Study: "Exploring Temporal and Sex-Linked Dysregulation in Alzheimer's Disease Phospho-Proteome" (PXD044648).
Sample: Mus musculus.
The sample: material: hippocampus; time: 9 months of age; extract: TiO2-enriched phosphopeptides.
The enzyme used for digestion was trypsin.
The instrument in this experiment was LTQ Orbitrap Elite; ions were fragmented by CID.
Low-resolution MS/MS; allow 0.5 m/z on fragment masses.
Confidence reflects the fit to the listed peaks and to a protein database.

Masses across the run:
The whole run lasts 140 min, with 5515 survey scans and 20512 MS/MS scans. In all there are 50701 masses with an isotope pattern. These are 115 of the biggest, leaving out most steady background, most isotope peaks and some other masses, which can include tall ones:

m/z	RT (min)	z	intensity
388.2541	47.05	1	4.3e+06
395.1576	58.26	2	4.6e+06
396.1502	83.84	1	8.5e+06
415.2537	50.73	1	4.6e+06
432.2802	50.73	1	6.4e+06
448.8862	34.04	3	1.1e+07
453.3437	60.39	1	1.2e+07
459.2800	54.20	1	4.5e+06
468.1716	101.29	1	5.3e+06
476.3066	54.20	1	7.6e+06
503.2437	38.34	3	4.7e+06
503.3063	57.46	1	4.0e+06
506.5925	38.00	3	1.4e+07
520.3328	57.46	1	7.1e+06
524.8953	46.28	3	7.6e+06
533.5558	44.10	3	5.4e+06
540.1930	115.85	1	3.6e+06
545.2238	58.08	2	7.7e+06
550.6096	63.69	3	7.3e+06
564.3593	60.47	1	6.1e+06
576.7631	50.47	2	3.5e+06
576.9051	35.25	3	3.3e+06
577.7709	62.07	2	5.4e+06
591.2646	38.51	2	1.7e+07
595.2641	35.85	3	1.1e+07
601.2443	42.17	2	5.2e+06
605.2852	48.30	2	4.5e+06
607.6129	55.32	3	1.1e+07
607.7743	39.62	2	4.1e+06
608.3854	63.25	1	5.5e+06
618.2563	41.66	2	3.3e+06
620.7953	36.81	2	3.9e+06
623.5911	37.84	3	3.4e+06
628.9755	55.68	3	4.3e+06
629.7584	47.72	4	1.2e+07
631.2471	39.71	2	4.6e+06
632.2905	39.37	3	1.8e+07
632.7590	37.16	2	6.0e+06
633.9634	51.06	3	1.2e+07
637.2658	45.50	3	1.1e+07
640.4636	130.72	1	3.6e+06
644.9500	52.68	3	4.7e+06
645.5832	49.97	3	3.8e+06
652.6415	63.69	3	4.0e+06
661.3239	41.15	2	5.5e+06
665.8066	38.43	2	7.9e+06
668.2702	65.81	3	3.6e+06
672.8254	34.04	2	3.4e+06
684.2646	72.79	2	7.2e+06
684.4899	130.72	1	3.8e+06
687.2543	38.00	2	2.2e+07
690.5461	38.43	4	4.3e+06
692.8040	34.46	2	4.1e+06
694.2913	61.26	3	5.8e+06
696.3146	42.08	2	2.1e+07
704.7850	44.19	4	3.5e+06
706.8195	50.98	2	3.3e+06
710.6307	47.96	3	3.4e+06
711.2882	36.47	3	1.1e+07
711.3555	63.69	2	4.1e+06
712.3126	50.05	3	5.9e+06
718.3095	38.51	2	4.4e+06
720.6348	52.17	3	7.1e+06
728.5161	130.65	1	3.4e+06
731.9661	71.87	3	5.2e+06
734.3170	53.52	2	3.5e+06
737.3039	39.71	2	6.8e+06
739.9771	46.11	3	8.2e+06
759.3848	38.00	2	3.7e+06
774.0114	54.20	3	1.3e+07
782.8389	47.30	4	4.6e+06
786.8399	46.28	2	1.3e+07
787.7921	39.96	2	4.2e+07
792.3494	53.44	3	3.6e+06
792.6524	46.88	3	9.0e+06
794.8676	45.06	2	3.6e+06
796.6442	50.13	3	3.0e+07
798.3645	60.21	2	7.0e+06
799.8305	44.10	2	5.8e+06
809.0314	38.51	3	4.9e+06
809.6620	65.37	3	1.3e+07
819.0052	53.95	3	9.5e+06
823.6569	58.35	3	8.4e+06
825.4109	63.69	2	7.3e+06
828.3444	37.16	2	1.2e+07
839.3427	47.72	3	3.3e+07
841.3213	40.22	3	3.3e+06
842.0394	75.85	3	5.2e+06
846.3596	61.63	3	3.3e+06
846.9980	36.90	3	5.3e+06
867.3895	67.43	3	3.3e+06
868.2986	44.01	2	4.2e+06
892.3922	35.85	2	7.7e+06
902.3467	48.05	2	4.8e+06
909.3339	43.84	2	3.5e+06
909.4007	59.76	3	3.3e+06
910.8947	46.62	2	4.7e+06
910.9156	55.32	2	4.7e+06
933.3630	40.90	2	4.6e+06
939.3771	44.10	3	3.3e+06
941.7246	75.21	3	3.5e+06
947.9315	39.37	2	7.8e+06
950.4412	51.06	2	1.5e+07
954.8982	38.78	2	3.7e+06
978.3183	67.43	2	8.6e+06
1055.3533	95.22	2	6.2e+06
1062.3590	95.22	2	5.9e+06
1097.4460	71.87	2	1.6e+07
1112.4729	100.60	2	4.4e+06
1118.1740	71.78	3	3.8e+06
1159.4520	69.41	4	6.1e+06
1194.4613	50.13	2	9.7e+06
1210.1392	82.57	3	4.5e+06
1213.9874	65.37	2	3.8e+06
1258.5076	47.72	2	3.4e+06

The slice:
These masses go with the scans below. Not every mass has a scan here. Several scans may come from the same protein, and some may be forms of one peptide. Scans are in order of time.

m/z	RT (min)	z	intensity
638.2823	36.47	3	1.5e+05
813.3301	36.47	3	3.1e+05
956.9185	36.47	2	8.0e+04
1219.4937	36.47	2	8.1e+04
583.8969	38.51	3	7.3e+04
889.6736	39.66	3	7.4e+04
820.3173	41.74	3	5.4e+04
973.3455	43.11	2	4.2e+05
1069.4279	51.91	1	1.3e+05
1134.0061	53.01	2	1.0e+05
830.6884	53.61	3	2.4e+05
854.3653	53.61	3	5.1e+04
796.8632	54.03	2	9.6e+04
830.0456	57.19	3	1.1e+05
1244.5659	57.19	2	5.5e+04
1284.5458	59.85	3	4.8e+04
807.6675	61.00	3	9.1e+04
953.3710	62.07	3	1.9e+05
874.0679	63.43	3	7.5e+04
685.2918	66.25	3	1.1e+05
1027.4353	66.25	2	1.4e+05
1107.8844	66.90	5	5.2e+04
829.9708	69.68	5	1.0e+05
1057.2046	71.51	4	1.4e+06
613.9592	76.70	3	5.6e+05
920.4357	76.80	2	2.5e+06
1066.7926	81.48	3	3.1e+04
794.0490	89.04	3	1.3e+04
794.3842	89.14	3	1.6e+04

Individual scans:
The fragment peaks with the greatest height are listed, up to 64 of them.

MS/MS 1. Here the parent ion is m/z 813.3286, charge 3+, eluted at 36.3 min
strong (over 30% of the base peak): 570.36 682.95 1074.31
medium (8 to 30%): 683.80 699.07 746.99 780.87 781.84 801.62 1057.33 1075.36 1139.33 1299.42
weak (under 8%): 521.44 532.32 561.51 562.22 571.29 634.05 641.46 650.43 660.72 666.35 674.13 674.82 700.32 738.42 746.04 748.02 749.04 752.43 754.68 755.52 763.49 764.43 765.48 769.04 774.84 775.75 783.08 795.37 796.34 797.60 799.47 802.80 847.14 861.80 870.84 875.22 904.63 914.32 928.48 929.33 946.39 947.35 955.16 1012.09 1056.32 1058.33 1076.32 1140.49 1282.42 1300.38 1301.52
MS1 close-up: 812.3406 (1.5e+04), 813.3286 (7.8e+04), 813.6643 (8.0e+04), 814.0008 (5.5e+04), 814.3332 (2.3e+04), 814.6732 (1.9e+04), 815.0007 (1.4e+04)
Peaks accounted for:
532.32  y5
914.32  y8 +SQS(ph)
1139.33  y10 +PQ
570.36  y10²⁺
682.95  y12²⁺ +PQ
746.99  y13²⁺ +Q
1012.09  y18²⁺
875.22  b9
1074.31  b11 +AQ
1299.42  b13 +PQ
1057.33  b11-NH3
699.07  y6 or b14²⁺
780.87  parent-H3PO4³⁺
1058.33  b11-NH3 13C
1075.36  b11 13C
1140.49  y10 13C
1300.38  b13 13C
Peptide candidates:
- DGGGENTDEAQPQPQSQS(ph)PSSNK: 85%
- DGGGENTDEAQPQPQS(ph)QSPSSNK: 5%
These differ only in where the modification sits.

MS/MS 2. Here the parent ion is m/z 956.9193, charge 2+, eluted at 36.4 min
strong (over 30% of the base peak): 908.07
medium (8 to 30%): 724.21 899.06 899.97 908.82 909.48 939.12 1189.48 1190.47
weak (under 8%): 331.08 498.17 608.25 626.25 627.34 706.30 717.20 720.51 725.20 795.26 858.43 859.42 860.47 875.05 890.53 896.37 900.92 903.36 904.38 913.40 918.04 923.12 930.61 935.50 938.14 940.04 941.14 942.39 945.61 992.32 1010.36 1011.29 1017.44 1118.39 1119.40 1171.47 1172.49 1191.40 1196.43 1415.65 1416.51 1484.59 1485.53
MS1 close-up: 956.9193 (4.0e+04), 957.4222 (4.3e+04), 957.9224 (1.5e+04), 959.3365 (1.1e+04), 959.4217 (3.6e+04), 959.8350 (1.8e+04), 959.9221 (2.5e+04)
Peaks accounted for:
498.17  y4
724.21  y6 +PE
795.26  y7 +A
1010.36  y9 +NT
717.20  b6
903.36  b8 +SV
1017.44  b9 +N
1118.39  b10 +T
1189.48  b11 +A
626.25  y6-H3PO4
706.30  y6-H2O
1171.47  b11-H2O
1484.59  b14-H3PO4
908.07  parent-H3PO4²⁺
627.34  y6-H3PO4 13C
725.20  y6 13C
1011.29  y9 13C
1119.40  b10 13C
1190.47  b11 13C
1485.53  b14-H3PO4 13C
Peptide candidates:
- SREQSESVNTAPES(ph)PSK: 90%
- SREQSESVNTAPESPS(ph)K: 5%
These differ only in where the modification sits.

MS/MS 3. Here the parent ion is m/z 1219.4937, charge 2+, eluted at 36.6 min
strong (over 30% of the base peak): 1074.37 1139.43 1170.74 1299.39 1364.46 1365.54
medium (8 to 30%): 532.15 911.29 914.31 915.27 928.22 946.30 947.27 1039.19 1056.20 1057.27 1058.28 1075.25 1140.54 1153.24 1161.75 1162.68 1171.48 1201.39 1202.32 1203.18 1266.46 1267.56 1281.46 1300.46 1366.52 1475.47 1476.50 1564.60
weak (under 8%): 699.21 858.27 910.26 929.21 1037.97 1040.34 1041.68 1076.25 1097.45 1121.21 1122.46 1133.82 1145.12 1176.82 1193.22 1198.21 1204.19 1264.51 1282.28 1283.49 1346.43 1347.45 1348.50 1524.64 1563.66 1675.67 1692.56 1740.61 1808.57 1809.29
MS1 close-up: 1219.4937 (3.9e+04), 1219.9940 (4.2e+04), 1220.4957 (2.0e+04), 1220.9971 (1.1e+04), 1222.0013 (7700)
The same neutral mass as scan 1, in a different charge state and at about the same time. Recurring here: scan 1's b11, b13, y5, y8 and y10.
Peaks accounted for:
532.15  y5
699.21  y6 +S(ph)
914.31  y8 +SQ
1139.43  y10 +PQ
1364.46  y12 +PQ
1563.66  y14 +AQ
1692.56  y15 +E
946.30  b10
1074.37  b11 +Q
1171.48  b12 +P
1299.39  b13 +Q
1524.64  b15 +PQ
1122.46  y10-NH3
1266.46  y12-H3PO4
1347.45  y12-NH3
1675.67  y15-NH3
858.27  b9-NH3
928.22  b10-H2O
1281.46  b13-H2O
1808.57  b18-H3PO4
1170.74  parent-H3PO4²⁺
947.27  b10 13C
1075.25  b11 13C
1140.54  y10 13C
1282.28  b13-H2O 13C
1300.46  b13 13C
1365.54  y12 13C
Peptide candidates:
- DGGGENTDEAQPQPQSQS(ph)PSSNK: 85%
- DGGGENTDEAQPQPQSQSPS(ph)SNK: 5%
- DGGGENTDEAQPQPQSQSPSS(ph)NK: 5%
These differ only in where the modification sits.

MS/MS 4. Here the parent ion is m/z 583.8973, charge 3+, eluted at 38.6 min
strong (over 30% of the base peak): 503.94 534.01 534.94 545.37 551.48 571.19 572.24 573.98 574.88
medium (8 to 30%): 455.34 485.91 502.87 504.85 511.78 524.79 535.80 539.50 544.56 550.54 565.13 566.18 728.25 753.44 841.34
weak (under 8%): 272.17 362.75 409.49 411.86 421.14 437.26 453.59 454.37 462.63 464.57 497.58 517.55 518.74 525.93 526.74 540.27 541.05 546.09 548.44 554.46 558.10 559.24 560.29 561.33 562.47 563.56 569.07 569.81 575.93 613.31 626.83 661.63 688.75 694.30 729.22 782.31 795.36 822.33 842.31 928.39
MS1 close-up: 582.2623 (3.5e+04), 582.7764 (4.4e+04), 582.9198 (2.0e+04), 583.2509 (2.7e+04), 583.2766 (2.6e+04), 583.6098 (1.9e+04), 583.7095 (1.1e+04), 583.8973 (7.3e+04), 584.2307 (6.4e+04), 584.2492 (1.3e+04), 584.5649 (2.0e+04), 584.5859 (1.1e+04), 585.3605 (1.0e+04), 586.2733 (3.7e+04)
Peaks accounted for:
728.25  y6
841.34  y7 +L
928.39  y8 +S
694.30  b6
822.33  b7 +Q
455.34  b8²⁺ +S
511.78  b9²⁺ +L
626.83  b11²⁺ +DD
362.75  b7-H3PO4²⁺
462.63  b9-H3PO4²⁺
502.87  b9-H2O²⁺
753.44  b14-H3PO4²⁺
551.48  parent-H3PO4³⁺
729.22  y6 13C
842.31  y7 13C
Peptide candidates:
- RS(ph)PSADQSLDDS(ph)PSK: 70%
- RSPS(ph)ADQSLDDS(ph)PSK: 20%
- RS(ph)PSADQSLDDSPS(ph)K: 10%
These differ only in where the modification sits.

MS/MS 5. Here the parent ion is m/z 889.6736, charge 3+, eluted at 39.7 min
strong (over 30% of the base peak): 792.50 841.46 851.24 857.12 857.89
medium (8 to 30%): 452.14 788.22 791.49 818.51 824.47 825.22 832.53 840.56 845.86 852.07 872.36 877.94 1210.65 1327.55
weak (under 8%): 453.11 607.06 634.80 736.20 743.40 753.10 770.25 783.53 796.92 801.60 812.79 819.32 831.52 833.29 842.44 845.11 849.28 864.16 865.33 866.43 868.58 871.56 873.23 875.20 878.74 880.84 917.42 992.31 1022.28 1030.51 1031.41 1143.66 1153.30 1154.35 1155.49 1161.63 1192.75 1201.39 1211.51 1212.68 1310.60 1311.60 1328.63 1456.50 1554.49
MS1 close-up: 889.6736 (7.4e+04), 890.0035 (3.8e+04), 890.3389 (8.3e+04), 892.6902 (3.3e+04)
Peaks accounted for:
736.20  y6
849.28  y7 +I
1030.51  y8 +T(ph)
865.33  y14²⁺
1155.49  y19²⁺
1154.35  b10
1210.65  b20²⁺
832.53  y7-NH3
840.56  b8-H3PO4
770.25  b14-H3PO4²⁺
917.42  b16-H3PO4²⁺
1161.63  b20-H3PO4²⁺
857.12  parent-H3PO4³⁺
Peptide candidates:
- KNDGVKES(ph)SEST(ph)NTT(ph)IEDEDTK: 15%
- KNDGVKES(ph)SES(ph)TNTT(ph)IEDEDTK: 15%
- KNDGVKES(ph)SESTNT(ph)T(ph)IEDEDTK: 15%
- KNDGVKESSES(ph)T(ph)NTT(ph)IEDEDTK: 10%
- none of these: 45%
These differ only in where the modification sits.

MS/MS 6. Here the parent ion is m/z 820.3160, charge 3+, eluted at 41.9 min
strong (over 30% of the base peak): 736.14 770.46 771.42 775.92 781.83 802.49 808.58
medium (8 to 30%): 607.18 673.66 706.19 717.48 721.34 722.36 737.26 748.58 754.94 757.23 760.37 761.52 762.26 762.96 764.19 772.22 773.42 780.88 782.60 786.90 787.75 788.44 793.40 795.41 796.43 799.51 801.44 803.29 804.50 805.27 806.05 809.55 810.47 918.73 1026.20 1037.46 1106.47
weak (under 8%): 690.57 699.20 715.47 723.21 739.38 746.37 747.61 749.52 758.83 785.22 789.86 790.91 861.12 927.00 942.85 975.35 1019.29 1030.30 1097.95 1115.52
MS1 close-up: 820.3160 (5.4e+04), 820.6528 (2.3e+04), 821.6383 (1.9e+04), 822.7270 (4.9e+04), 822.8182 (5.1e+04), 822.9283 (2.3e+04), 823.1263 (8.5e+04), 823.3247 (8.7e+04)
Peaks accounted for:
607.18  y5
736.14  y6 +E
1030.30  y8 +T(ph)I
673.66  y11²⁺ +TNT
717.48  y12²⁺ +S
781.83  y13²⁺ +E
1037.46  y17²⁺
1115.52  y19²⁺ +GV
1026.20  b9
715.47  b13²⁺
806.05  b14²⁺ +T(ph)
927.00  b16²⁺ +IE
1106.47  b19²⁺ or y19-H2O²⁺
787.75  parent-H3PO4³⁺
737.26  y6 13C
Peptide candidates:
- NDGVKES(ph)SESTNTT(ph)IEDEDTK: 20%
- NDGVKES(ph)SESTNT(ph)TIEDEDTK: 15%
- NDGVKES(ph)SES(ph)TNTTIEDEDTK: 10%
- NDGVKES(ph)SEST(ph)NTTIEDEDTK: 10%
- none of these: 45%
These differ only in where the modification sits.

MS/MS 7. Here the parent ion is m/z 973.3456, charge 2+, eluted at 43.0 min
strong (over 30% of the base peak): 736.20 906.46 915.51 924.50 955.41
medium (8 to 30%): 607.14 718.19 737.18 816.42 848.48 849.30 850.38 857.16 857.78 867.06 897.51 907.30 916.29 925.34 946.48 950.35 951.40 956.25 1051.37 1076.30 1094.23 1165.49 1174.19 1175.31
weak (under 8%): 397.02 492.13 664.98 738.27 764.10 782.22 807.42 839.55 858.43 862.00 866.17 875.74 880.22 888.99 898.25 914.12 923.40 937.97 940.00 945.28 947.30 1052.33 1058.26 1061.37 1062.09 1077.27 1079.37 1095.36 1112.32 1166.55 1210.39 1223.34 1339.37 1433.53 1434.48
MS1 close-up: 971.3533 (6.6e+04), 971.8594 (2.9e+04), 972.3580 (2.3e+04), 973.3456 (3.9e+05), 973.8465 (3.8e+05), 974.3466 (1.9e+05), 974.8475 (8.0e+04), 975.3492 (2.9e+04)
Peaks accounted for:
492.13  y4
607.14  y5 +D
736.20  y6 +E
849.30  y7 +I
950.35  y8 +T
1051.37  y9 +T
1165.49  y10 +N
1433.53  y12 +S(ph)T
1210.39  b10
1339.37  b11 +E
718.19  y6-H2O
816.42  y14-H3PO4²⁺
764.10  b6-NH3
898.25  b8-H3PO4
1112.32  b10-H3PO4
867.06  a7
924.50  parent-H3PO4²⁺
737.18  y6 13C
850.38  y7 13C
951.40  y8 13C
1052.33  y9 13C
1166.55  y10 13C
1434.48  y12 13C
Peptide candidates:
- ESS(ph)ES(ph)TNTTIEDEDTK: 55%
- ESS(ph)EST(ph)NTTIEDEDTK: 20%
- ES(ph)SES(ph)TNTTIEDEDTK: 15%
These differ only in where the modification sits.

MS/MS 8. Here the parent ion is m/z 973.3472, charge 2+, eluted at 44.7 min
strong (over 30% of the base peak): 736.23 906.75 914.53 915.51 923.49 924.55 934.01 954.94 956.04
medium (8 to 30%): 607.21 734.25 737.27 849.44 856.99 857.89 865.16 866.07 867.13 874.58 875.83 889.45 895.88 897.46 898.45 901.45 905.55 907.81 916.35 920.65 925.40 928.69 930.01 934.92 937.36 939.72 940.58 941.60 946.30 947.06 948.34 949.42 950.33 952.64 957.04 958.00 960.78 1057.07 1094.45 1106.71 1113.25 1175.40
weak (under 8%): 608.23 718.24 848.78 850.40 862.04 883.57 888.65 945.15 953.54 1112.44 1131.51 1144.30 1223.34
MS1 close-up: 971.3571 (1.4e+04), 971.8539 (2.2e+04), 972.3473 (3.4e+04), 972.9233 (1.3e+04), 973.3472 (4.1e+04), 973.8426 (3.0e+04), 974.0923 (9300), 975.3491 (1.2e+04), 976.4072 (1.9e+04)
Peaks accounted for:
607.21  y5
736.23  y6 +E
849.44  y7 +I
1131.51  y9 +T(ph)T
718.24  y6-H2O
1112.44  b10-H3PO4
608.23  y5 13C
737.27  y6 13C
850.40  y7 13C
Peptide candidates:
- ESS(ph)ESTNT(ph)TIEDEDTK: 20%
- ESSES(ph)TNT(ph)TIEDEDTK: 15%
- ESS(ph)ESTNTT(ph)IEDEDTK: 10%
- ESSES(ph)TNTT(ph)IEDEDTK: 10%
- none of these: 45%
These differ only in where the modification sits.

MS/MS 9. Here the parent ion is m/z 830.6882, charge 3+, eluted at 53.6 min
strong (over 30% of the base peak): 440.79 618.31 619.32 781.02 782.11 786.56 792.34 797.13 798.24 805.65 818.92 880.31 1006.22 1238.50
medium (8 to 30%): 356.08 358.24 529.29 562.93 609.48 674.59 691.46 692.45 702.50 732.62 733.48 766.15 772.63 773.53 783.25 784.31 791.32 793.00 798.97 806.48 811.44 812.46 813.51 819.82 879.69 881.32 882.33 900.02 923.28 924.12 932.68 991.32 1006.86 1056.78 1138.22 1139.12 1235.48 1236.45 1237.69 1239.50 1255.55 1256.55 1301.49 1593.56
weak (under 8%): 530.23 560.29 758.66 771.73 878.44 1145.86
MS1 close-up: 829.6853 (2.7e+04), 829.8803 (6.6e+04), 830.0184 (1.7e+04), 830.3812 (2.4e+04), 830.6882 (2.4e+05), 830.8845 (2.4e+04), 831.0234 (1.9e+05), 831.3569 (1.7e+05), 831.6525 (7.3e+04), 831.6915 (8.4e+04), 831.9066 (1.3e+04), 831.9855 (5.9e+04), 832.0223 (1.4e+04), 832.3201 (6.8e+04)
Peaks accounted for:
529.29  y4
880.31  y7 +PSS(ph)
440.79  y7²⁺
1235.48  y10 +PEE
618.31  y10²⁺
900.02  y15²⁺
1006.22  y17²⁺ +PD
1056.78  y18²⁺ +T
692.45  b6
1255.55  b11
805.65  b14²⁺ +PEE
991.32  y8-H2O
560.29  b5-NH3
811.44  b7-H2O
562.93  b10-H2O²⁺
932.68  b17-H3PO4²⁺
1138.22  y19²⁺ or y9
798.24  parent-H3PO4³⁺
530.23  y4 13C
881.32  y7 13C
1236.45  y10 13C
1256.55  b11 13C
Peptide candidates:
- QSYTPDHPSELPEEPSS(ph)PQER: 85%
- QSYTPDHPSELPEEPS(ph)SPQER: 15%
These differ only in where the modification sits.

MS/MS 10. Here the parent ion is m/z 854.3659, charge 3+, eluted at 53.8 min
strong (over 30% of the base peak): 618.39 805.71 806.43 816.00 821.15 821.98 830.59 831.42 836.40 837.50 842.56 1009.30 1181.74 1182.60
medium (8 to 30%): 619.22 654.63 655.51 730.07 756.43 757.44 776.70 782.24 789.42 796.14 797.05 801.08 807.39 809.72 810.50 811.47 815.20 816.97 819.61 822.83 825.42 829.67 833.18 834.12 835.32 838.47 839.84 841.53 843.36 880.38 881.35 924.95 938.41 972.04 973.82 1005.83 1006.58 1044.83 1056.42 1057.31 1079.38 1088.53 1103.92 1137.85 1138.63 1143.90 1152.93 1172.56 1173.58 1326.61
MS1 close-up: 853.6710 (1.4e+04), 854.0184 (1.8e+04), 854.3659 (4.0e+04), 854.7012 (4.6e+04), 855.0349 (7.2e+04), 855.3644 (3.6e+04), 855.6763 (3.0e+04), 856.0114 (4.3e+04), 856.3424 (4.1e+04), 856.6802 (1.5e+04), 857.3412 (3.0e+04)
Against scan 9, this peptide measures about 71.03 Da heavier. The two peak together, so the shorter may have broken off the longer in the ion source. Recurring here: that scan's y7, y10²⁺ and y17²⁺. Moved by the same mass, divided by the ion's charge: that scan's b11 to 1326.61 (b12 here), b14²⁺ to 841.53 (b15²⁺ here).
Peaks accounted for:
880.38  y7
1009.30  y8 +E
618.39  y10²⁺ +PE
1005.83  y17²⁺
1181.74  y20²⁺ +SYT
1326.61  b12
841.53  b15²⁺ +PEE
821.98  parent-H3PO4³⁺
881.35  y7 13C
Peptide candidates:
- AQSYTPDHPSELPEEPSS(ph)PQER: 65%
- AQSYTPDHPSELPEEPS(ph)SPQER: 15%
- none of these: 20%
These differ only in where the modification sits.

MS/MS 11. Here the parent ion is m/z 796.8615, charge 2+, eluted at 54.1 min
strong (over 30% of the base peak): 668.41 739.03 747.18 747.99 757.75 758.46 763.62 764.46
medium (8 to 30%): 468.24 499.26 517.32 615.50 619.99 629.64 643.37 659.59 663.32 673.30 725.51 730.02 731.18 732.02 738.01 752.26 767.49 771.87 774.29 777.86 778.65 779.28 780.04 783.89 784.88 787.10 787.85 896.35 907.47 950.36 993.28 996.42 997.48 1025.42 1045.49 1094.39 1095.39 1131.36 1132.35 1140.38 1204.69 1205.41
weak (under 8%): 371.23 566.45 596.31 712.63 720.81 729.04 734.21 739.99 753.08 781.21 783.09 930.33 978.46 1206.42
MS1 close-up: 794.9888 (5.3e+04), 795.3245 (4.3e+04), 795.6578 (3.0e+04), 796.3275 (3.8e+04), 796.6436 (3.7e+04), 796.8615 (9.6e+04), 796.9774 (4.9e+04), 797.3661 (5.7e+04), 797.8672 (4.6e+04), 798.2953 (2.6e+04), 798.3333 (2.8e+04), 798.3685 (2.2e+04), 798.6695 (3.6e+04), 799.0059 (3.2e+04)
Peaks accounted for:
468.24  y4
596.31  y5 +Q
725.51  y6 +E
993.28  y8 +S(ph)T
1094.39  y9 +T
668.41  y11²⁺ +IQ
371.23  b4
499.26  b5 +Q
767.49  b7 +TS(ph)
996.42  y9-H3PO4
747.99  parent-H3PO4²⁺
1095.39  y9 13C
Peptide candidates:
- TGVIQTS(ph)TEQSFSK: 65%
- TGVIQT(ph)STEQSFSK: 25%
- TGVIQTST(ph)EQSFSK: 10%
These differ only in where the modification sits.

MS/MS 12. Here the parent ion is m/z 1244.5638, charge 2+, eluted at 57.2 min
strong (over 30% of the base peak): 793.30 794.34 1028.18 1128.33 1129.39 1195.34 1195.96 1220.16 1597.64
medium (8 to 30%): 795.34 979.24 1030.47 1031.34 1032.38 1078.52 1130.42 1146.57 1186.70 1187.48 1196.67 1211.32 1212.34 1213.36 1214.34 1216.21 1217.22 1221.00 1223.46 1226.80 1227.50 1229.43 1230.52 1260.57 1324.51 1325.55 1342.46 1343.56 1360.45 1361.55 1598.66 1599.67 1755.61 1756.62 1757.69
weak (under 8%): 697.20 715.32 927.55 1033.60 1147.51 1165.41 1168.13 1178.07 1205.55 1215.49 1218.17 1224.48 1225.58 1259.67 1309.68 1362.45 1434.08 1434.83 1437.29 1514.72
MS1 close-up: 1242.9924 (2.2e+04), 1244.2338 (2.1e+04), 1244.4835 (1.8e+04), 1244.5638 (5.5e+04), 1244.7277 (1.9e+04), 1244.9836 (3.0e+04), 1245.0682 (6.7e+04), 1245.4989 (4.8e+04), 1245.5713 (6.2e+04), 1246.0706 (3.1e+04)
Peaks accounted for:
793.30  y7
1031.34  y9 +GT(ph)
1128.33  y10 +P
1229.43  y11 +T
1342.46  y12 +I
1755.61  y17
1028.18  y20²⁺ +PTT
1078.52  y21²⁺ +T
1146.57  b13
1259.67  b14 +I
1360.45  b15 +T
1030.47  y10-H3PO4
1211.32  y11-H2O
1324.51  y12-H2O
715.32  b8-H2O
1597.64  b18-H3PO4
1195.34  parent-H3PO4²⁺
794.34  y7 13C
1032.38  y9 13C
1129.39  y10 13C
1147.51  b13 13C
1212.34  y11-H2O 13C
1230.52  y11 13C
1325.55  y12-H2O 13C
1343.56  y12 13C
1361.55  b15 13C
1598.66  b18-H3PO4 13C
1756.62  y17 13C
Peptide candidates:
- SGTSTPTTPGSTAITPGT(ph)PPSYSSR: 85%
- none of these: 15%

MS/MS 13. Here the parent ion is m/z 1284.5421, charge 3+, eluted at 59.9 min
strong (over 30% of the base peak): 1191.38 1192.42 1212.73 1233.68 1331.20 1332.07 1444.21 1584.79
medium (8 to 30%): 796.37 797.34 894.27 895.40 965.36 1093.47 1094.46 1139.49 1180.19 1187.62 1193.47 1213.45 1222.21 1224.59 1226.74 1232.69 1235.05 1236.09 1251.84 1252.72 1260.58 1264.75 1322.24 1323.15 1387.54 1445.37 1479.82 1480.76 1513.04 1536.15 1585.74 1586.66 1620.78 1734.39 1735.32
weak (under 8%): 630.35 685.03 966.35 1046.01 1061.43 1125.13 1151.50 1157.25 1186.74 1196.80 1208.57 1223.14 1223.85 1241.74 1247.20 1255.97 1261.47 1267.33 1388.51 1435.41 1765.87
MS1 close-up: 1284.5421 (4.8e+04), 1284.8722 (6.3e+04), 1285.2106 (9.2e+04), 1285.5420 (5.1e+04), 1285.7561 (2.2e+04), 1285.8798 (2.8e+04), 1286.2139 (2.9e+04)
Peaks accounted for:
630.35  y5
894.27  y7 +PS(ph)
965.36  y8 +A
1191.38  y10 +PE
1387.54  y12 +PV
1536.15  y26²⁺
1584.79  y27²⁺ +P
1734.39  y30²⁺ +PMA
1212.73  y32³⁺ +PA
1331.20  b24²⁺
1444.21  b26²⁺ +PE
1479.82  b27²⁺ +A
796.37  y7-H3PO4
1093.47  y10-H3PO4
1223.85  b22-H2O²⁺
1322.24  b24-H2O²⁺
1765.87  b32-H2O²⁺
1251.84  parent-H3PO4³⁺
895.40  y7 13C
966.35  y8 13C
1192.42  y10 13C
1388.51  y12 13C
Peptide candidates:
- TDPAPMAPPPRGEEEEEEEEDEPVPEAPS(ph)PTQER: 85%
- none of these: 15%

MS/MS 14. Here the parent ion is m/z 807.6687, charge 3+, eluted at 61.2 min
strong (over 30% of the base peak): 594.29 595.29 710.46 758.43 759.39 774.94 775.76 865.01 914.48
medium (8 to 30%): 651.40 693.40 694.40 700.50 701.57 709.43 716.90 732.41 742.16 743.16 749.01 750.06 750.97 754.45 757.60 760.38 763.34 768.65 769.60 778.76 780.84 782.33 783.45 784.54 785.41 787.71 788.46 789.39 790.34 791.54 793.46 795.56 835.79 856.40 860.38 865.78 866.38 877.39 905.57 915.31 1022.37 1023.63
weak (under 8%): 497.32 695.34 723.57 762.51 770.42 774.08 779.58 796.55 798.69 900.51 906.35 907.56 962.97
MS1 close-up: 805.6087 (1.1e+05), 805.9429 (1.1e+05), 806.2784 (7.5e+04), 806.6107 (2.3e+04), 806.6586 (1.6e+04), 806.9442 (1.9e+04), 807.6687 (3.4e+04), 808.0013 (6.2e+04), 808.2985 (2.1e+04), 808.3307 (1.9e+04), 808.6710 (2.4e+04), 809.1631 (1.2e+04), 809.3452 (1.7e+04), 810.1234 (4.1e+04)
Peaks accounted for:
497.32  y5
594.29  y6 +P
693.40  y7 +V
907.56  y9 +VD
1022.37  y10 +D
774.08  y21³⁺
700.50  b12²⁺
865.01  b15²⁺ +DVD
914.48  b16²⁺ +V
962.97  b17²⁺ +P
774.94  parent-H3PO4³⁺
595.29  y6 13C
694.40  y7 13C
Peptide candidates:
- TFS(ph)HSDGEDEDVDVDVPGPAPR: 35%
- TFSHS(ph)DGEDEDVDVDVPGPAPR: 30%
- T(ph)FSHSDGEDEDVDVDVPGPAPR: 25%
These differ only in where the modification sits.

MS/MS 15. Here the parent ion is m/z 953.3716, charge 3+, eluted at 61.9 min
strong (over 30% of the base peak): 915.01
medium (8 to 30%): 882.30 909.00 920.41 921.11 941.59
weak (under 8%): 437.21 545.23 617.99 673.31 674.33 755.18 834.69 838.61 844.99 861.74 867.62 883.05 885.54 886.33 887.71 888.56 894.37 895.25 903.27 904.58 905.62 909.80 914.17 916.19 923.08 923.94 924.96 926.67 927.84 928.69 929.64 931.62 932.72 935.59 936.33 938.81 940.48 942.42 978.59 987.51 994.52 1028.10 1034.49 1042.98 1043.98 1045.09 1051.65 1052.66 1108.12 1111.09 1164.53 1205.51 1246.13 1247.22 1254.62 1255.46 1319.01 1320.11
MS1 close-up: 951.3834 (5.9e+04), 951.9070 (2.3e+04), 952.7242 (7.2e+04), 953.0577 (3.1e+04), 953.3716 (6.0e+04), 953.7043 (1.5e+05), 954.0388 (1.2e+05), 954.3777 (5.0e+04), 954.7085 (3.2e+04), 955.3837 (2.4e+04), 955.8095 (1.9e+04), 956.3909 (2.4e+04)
Peaks accounted for:
545.23  y5
915.01  y16²⁺
867.62  y22³⁺
978.59  y18-H2O²⁺
1254.62  b21-H2O²⁺
1319.01  b22-H2O²⁺
921.11  parent-H3PO4³⁺
Peptide candidates:
- EES(ph)YES(ph)SGEHESLTMESLKPDEGK: 15%
- EESYES(ph)S(ph)GEHESLTMESLKPDEGK: 15%
- EES(ph)YESS(ph)GEHESLTMESLKPDEGK: 10%
- EESYES(ph)SGEHES(ph)LTMESLKPDEGK: 10%
- none of these: 50%
These differ only in where the modification sits.

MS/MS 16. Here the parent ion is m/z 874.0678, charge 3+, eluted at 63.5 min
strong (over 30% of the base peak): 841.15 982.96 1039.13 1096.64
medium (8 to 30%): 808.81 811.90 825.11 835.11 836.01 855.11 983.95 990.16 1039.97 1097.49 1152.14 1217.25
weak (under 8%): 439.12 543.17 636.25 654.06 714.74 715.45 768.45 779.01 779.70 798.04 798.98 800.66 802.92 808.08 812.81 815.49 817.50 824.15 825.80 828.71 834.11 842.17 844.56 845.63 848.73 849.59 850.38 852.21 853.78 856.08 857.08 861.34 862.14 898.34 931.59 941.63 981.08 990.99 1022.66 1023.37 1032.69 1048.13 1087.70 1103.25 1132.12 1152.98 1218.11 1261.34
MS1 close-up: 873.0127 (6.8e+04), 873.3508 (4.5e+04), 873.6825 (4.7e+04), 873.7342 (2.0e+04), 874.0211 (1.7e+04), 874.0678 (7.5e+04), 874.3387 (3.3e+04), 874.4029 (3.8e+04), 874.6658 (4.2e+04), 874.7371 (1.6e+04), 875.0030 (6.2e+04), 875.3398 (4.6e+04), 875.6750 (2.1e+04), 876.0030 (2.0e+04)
Peaks accounted for:
855.11  y14²⁺
1039.13  y18²⁺
1096.64  y19²⁺ +D
1217.25  y21²⁺ +LQ
811.90  y21³⁺
543.17  b5
798.04  b15²⁺
825.11  b22³⁺
941.63  y17-H3PO4²⁺
835.11  y22-H2O³⁺ or y22-NH3³⁺
990.16  y18-H3PO4²⁺ or y17²⁺
841.15  parent-H3PO4³⁺
Peptide candidates:
- VSLQDPSALATS(ph)KESS(ph)KDEEPLK isolated at M+1: 15%
- VSLQDPSALATS(ph)KES(ph)SKDEEPLK isolated at M+1: 10%
- VSLQDPSALATSKES(ph)S(ph)KDEEPLK isolated at M+1: 10%
- VSLQDPS(ph)ALATSKESS(ph)KDEEPLK isolated at M+1: 10%
- none of these: 55%
These differ only in where the modification sits.

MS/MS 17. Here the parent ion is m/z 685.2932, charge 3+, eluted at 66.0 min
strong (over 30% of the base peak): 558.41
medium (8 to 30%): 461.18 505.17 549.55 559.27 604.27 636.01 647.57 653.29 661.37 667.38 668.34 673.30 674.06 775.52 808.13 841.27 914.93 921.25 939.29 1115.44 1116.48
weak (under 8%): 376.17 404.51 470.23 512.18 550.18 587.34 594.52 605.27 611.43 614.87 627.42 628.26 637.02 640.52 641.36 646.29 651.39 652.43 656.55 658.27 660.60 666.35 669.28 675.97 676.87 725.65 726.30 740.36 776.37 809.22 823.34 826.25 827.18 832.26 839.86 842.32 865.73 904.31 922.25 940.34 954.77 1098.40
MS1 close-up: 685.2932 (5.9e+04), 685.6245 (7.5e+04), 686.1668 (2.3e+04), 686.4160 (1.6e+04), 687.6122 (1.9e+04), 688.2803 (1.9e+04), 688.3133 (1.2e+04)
Peaks accounted for:
376.17  y3 +DNK
505.17  y4 +E
604.27  y5 +V
1115.44  y10
558.41  y10²⁺
614.87  y11²⁺ +L
658.27  y12²⁺ +S
826.25  b7
939.29  b8 +L
775.52  b14²⁺
839.86  b15²⁺ +E
808.13  b7-H2O
841.27  b8-H3PO4
921.25  b8-H2O
605.27  y5 13C
827.18  b7 13C
842.32  b8-H3PO4 13C
940.34  b8 13C
1116.48  y10 13C
Peptide candidates:
- QNS(ph)EEASLPGEDIVEDNK: 99%

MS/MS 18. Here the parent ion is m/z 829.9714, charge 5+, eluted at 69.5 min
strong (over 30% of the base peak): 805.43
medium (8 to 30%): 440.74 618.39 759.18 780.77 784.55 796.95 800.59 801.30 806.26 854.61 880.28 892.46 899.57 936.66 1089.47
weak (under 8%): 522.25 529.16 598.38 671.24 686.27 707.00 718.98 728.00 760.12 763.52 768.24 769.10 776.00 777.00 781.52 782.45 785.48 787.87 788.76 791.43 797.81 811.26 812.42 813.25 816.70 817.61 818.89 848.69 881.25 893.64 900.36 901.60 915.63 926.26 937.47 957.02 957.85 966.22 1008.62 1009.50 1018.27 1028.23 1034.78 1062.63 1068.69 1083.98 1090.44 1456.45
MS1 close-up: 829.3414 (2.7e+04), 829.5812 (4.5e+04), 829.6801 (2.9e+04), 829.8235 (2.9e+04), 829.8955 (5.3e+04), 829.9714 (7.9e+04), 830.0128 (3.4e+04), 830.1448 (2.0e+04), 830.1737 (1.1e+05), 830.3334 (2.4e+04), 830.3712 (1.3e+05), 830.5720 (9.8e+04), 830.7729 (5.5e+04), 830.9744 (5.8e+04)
Relative to scan 9, this peptide measures about 1655.78 Da heavier. The peaks in common include that scan's y4, y7, y7²⁺ and y10²⁺.
Peaks accounted for:
529.16  y4
880.28  y7 +PSS(ph)
440.74  y7²⁺
618.39  y10²⁺ +PEE
759.18  y19³⁺
854.61  y22³⁺ +AQS
892.46  y23³⁺ +L
936.66  b19²⁺
1068.69  b21²⁺ +YT
598.38  y5-H3PO4
957.02  y17-H3PO4²⁺
881.25  y7 13C
Peptide candidates:
- ASQPSPPAQEAGYSTLAQSYTPDHPSELPEEPSS(ph)PQER: 75%
- ASQPSPPAQEAGYSTLAQSYTPDHPSELPEEPS(ph)SPQER: 10%
- none of these: 15%
These differ only in where the modification sits.

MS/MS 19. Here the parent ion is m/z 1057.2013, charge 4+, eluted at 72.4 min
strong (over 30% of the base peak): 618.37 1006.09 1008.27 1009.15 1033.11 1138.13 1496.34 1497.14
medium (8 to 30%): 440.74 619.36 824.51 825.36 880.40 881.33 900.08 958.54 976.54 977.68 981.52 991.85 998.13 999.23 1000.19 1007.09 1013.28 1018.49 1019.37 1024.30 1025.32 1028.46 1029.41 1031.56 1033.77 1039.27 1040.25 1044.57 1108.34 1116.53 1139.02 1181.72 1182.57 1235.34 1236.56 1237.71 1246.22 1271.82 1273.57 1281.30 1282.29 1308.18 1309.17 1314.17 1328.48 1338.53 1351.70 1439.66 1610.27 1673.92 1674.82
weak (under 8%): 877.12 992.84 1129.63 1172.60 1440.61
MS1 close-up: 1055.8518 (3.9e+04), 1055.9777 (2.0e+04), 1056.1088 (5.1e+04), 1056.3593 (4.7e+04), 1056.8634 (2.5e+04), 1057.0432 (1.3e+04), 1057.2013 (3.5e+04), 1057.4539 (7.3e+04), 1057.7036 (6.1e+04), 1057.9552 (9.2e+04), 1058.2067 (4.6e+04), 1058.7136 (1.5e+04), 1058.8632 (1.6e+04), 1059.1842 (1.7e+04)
Peaks accounted for:
880.40  y7
440.74  y7²⁺
1235.34  y10 +PEE
618.37  y10²⁺
900.08  y15²⁺
1006.09  y17²⁺ +PD
1138.13  y19²⁺ +YT
1181.72  y20²⁺ +S
1281.30  y22²⁺ +AQ
1028.46  y27³⁺
1314.17  y35³⁺
976.54  b19²⁺
1439.66  b27²⁺
1496.34  b28²⁺ +L
1673.92  b31²⁺ +PEE
1172.60  y20-H2O²⁺
1108.34  b22-H3PO4²⁺ or b21²⁺
1033.11  parent-H3PO4⁴⁺
881.33  y7 13C
Peptide candidates:
- ASQPS(ph)PPAQEAGYSTLAQSYTPDHPSELPEEPSS(ph)PQER: 45%
- ASQPSPPAQEAGYSTLAQS(ph)YTPDHPSELPEEPSS(ph)PQER: 15%
- AS(ph)QPSPPAQEAGYSTLAQSYTPDHPSELPEEPSS(ph)PQER: 10%
- ASQPS(ph)PPAQEAGYSTLAQSYTPDHPSELPEEPS(ph)SPQER: 5%
- none of these: 25%
These differ only in where the modification sits.

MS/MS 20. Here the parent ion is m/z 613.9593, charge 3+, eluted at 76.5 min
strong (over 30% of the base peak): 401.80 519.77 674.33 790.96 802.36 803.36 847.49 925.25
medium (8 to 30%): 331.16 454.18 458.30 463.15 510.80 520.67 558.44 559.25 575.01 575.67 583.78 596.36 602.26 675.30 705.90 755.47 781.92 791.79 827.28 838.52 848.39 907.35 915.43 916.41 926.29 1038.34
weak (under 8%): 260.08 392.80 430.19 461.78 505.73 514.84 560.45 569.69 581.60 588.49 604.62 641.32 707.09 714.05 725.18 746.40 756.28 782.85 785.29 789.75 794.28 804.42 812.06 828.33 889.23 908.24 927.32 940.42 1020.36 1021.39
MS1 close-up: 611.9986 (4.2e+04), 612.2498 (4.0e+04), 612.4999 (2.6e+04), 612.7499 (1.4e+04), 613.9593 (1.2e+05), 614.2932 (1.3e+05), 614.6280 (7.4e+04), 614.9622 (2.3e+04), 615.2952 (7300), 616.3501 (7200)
Peaks accounted for:
260.08  y2 +LK
331.16  y3 +A
430.19  y4 +V
559.25  y5 +E
674.33  y6 +D
802.36  y7 +Q
401.80  y7²⁺
915.43  y8 +I
458.30  y8²⁺
514.84  y9²⁺ +L
558.44  y10²⁺ +S
725.18  b6
812.06  b7 +S
925.25  b8 +L
463.15  b8²⁺
1038.34  b9 +I
519.77  b9²⁺
583.78  b10²⁺ +Q
641.32  b11²⁺ +D
705.90  b12²⁺ +E
755.47  b13²⁺ +V
790.96  b14²⁺ +A
847.49  b15²⁺ +L
785.29  y7-NH3
794.28  b7-H2O
827.28  b8-H3PO4
454.18  b8-H2O²⁺
940.42  b9-H3PO4
1020.36  b9-H2O
510.80  b9-H2O²⁺
746.40  b13-H2O²⁺
781.92  b14-H2O²⁺
838.52  b15-H2O²⁺
675.30  y6 13C
803.36  y7 13C
828.33  b8-H3PO4 13C
916.41  y8 13C
926.29  b8 13C
1021.39  b9-H2O 13C
Peptide candidates:
- ETS(ph)PETSLIQDEVALK: 90%
- ET(ph)SPETSLIQDEVALK: 5%
These differ only in where the modification sits.

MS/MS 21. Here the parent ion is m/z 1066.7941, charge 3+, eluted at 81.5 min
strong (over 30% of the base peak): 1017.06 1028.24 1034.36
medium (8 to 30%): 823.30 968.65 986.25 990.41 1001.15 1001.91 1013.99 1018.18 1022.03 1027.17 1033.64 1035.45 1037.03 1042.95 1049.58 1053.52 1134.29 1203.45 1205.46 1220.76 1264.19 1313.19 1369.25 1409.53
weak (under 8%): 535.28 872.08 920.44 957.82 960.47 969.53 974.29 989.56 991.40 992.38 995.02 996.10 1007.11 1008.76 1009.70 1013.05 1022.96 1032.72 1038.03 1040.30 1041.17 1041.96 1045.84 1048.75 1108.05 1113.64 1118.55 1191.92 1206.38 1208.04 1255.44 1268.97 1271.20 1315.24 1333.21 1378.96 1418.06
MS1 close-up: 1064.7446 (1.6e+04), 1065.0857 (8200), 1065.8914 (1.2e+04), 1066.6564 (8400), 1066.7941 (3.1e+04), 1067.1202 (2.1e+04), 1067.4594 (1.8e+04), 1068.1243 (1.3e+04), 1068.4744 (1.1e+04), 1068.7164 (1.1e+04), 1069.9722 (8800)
Peaks accounted for:
535.28  y5
974.29  y8 +FYE
1118.55  y10 +GS
1205.46  y11 +S
957.82  y17²⁺
1313.19  y24²⁺
1418.06  y26²⁺ +PL
1264.19  y24-H3PO4²⁺
1034.36  parent-H3PO4³⁺
1206.38  y11 13C
Peptide candidates:
- YTVPLPSPVQDSENLS(ph)GESGSFYEGTDDK: 45%
- YTVPLPS(ph)PVQDSENLSGESGSFYEGTDDK: 20%
- YTVPLPSPVQDS(ph)ENLSGESGSFYEGTDDK: 15%
- YTVPLPSPVQDSENLSGES(ph)GSFYEGTDDK: 5%
These differ only in where the modification sits.

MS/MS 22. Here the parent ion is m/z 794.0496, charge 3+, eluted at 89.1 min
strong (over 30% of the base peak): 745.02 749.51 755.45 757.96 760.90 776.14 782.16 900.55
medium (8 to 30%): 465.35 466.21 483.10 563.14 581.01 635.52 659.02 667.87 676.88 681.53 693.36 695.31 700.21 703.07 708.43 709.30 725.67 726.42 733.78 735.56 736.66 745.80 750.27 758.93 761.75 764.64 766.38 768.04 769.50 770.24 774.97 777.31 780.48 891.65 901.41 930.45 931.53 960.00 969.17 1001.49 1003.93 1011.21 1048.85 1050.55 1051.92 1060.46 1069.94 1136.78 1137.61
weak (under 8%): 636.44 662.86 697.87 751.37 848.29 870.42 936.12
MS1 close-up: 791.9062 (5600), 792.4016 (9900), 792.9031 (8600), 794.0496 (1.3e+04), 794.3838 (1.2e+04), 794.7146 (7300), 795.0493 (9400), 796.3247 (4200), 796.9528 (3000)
Peaks accounted for:
930.45  y8
1001.49  y9 +A
757.96  y14²⁺
900.55  y17²⁺ +PST
936.12  y18²⁺ +A
969.17  b19²⁺
563.14  b6-H2O
848.29  b9-H2O
676.88  b15-H3PO4²⁺
725.67  b16-H3PO4²⁺ or b15²⁺
931.53  y8 13C
Peptide candidates:
- SAPS(ph)SAPSTPLSTDAPEFLSIPK: 50%
- S(ph)APSSAPSTPLSTDAPEFLSIPK: 25%
- SAPSS(ph)APSTPLSTDAPEFLSIPK: 10%
These differ only in where the modification sits.

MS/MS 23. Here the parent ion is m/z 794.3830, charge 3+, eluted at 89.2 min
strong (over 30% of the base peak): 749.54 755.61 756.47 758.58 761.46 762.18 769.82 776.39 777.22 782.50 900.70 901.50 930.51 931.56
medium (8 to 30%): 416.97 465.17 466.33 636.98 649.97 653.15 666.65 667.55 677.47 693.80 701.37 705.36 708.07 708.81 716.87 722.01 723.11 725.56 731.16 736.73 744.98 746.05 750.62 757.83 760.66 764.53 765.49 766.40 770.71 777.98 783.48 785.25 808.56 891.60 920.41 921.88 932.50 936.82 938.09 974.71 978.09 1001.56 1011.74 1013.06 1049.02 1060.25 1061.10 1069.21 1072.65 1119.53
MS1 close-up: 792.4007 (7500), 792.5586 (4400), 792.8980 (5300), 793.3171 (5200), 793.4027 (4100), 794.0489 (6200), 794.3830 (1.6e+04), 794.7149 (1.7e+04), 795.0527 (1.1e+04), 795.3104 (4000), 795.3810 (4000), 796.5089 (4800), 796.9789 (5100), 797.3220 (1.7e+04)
Peaks accounted for:
930.51  y8
1001.56  y9 +A
653.15  y12²⁺ +STD
757.83  y14²⁺ +PL
808.56  y15²⁺ +T
900.70  y17²⁺ +PS
1069.21  b21²⁺
761.46  parent-H3PO4³⁺
Peptide candidates:
- S(ph)APSSAPSTPLSTDAPEFLSIPK isolated at M+1: 20%
- SAPS(ph)SAPSTPLSTDAPEFLSIPK isolated at M+1: 15%
- SAPSS(ph)APSTPLSTDAPEFLSIPK isolated at M+1: 15%
- none of these: 50%
These differ only in where the modification sits.

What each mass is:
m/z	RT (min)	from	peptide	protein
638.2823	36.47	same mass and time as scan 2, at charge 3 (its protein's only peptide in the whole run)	SREQSESVNTAPES(ph)PSK (site uncertain)	Brap (rests on one peptide)
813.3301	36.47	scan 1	DGGGENTDEAQPQPQSQS(ph)PSSNK (site uncertain)	Ppp2r5d
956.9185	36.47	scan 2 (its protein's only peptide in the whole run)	SREQSESVNTAPES(ph)PSK (site uncertain)	Brap (rests on one peptide)
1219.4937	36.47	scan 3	DGGGENTDEAQPQPQSQS(ph)PSSNK (site uncertain)	Ppp2r5d
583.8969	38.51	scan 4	RS(ph)PSADQSLDDS(ph)PSK (site uncertain)	Kcnq2
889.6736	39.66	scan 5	KNDGVKES(ph)SEST(ph)NTT(ph)IEDEDTK (only a guess)	Camk2a, if the peptide is right
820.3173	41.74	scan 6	NDGVKES(ph)SESTNTT(ph)IEDEDTK (only a guess)	Camk2a, if the peptide is right
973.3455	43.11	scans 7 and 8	ESS(ph)ES(ph)TNTTIEDEDTK (site uncertain)	Camk2a
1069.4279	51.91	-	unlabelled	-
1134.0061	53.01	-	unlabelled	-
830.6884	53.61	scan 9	QSYTPDHPSELPEEPSS(ph)PQER (site uncertain)	Map2
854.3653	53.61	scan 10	AQSYTPDHPSELPEEPSS(ph)PQER (uncertain)	Map2, if the peptide is right
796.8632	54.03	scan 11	TGVIQTS(ph)TEQSFSK (site uncertain)	Map2
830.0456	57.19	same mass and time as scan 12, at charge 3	SGTSTPTTPGSTAITPGT(ph)PPSYSSR	Map2
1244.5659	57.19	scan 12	SGTSTPTTPGSTAITPGT(ph)PPSYSSR	Map2
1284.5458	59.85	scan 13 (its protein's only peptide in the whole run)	TDPAPMAPPPRGEEEEEEEEDEPVPEAPS(ph)PTQER	Clip3 (rests on one peptide)
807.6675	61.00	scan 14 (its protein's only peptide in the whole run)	TFS(ph)HSDGEDEDVDVDVPGPAPR (site uncertain)	Pde8a (rests on one peptide)
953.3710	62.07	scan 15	EES(ph)YES(ph)SGEHESLTMESLKPDEGK (only a guess)	Map2, if the peptide is right
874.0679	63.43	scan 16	VSLQDPSALATS(ph)KESS(ph)KDEEPLK isolated at M+1 (only a guess)	Map2, if the peptide is right
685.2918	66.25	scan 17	QNS(ph)EEASLPGEDIVEDNK	Kcnq2
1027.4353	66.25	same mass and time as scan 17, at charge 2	QNS(ph)EEASLPGEDIVEDNK	Kcnq2
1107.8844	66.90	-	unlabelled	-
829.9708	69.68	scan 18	ASQPSPPAQEAGYSTLAQSYTPDHPSELPEEPSS(ph)PQER (site uncertain)	Map2
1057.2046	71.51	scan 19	ASQPS(ph)PPAQEAGYSTLAQSYTPDHPSELPEEPSS(ph)PQER (only a guess)	Map2, if the peptide is right
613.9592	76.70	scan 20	ETS(ph)PETSLIQDEVALK (site uncertain)	Map2
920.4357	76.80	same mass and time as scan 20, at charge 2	ETS(ph)PETSLIQDEVALK (site uncertain)	Map2
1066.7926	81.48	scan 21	YTVPLPSPVQDSENLS(ph)GESGSFYEGTDDK (site uncertain)	Map2
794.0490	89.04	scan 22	SAPS(ph)SAPSTPLSTDAPEFLSIPK (site uncertain)	Pitpnc1
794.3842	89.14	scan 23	S(ph)APSSAPSTPLSTDAPEFLSIPK isolated at M+1 (only a guess)	Pitpnc1, if the peptide is right

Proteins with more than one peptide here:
- Scans 4 and 17: 2 peptides of Potassium voltage-gated channel subfamily KQT member 2 (Kcnq2, Q9Z351). These scans cover residues 437-451 and 477-494 of its 759 residues.
- Scans 9, 11, 12, 18, 20 and 21: 6 peptides of Microtubule-associated protein 2 (Map2, P20357). These scans cover residues 466-479, 622-659, 877-905, 1159-1174 and 1592-1616 of its 1828 residues. Scans 10, 15, 16 and 19 may belong here too.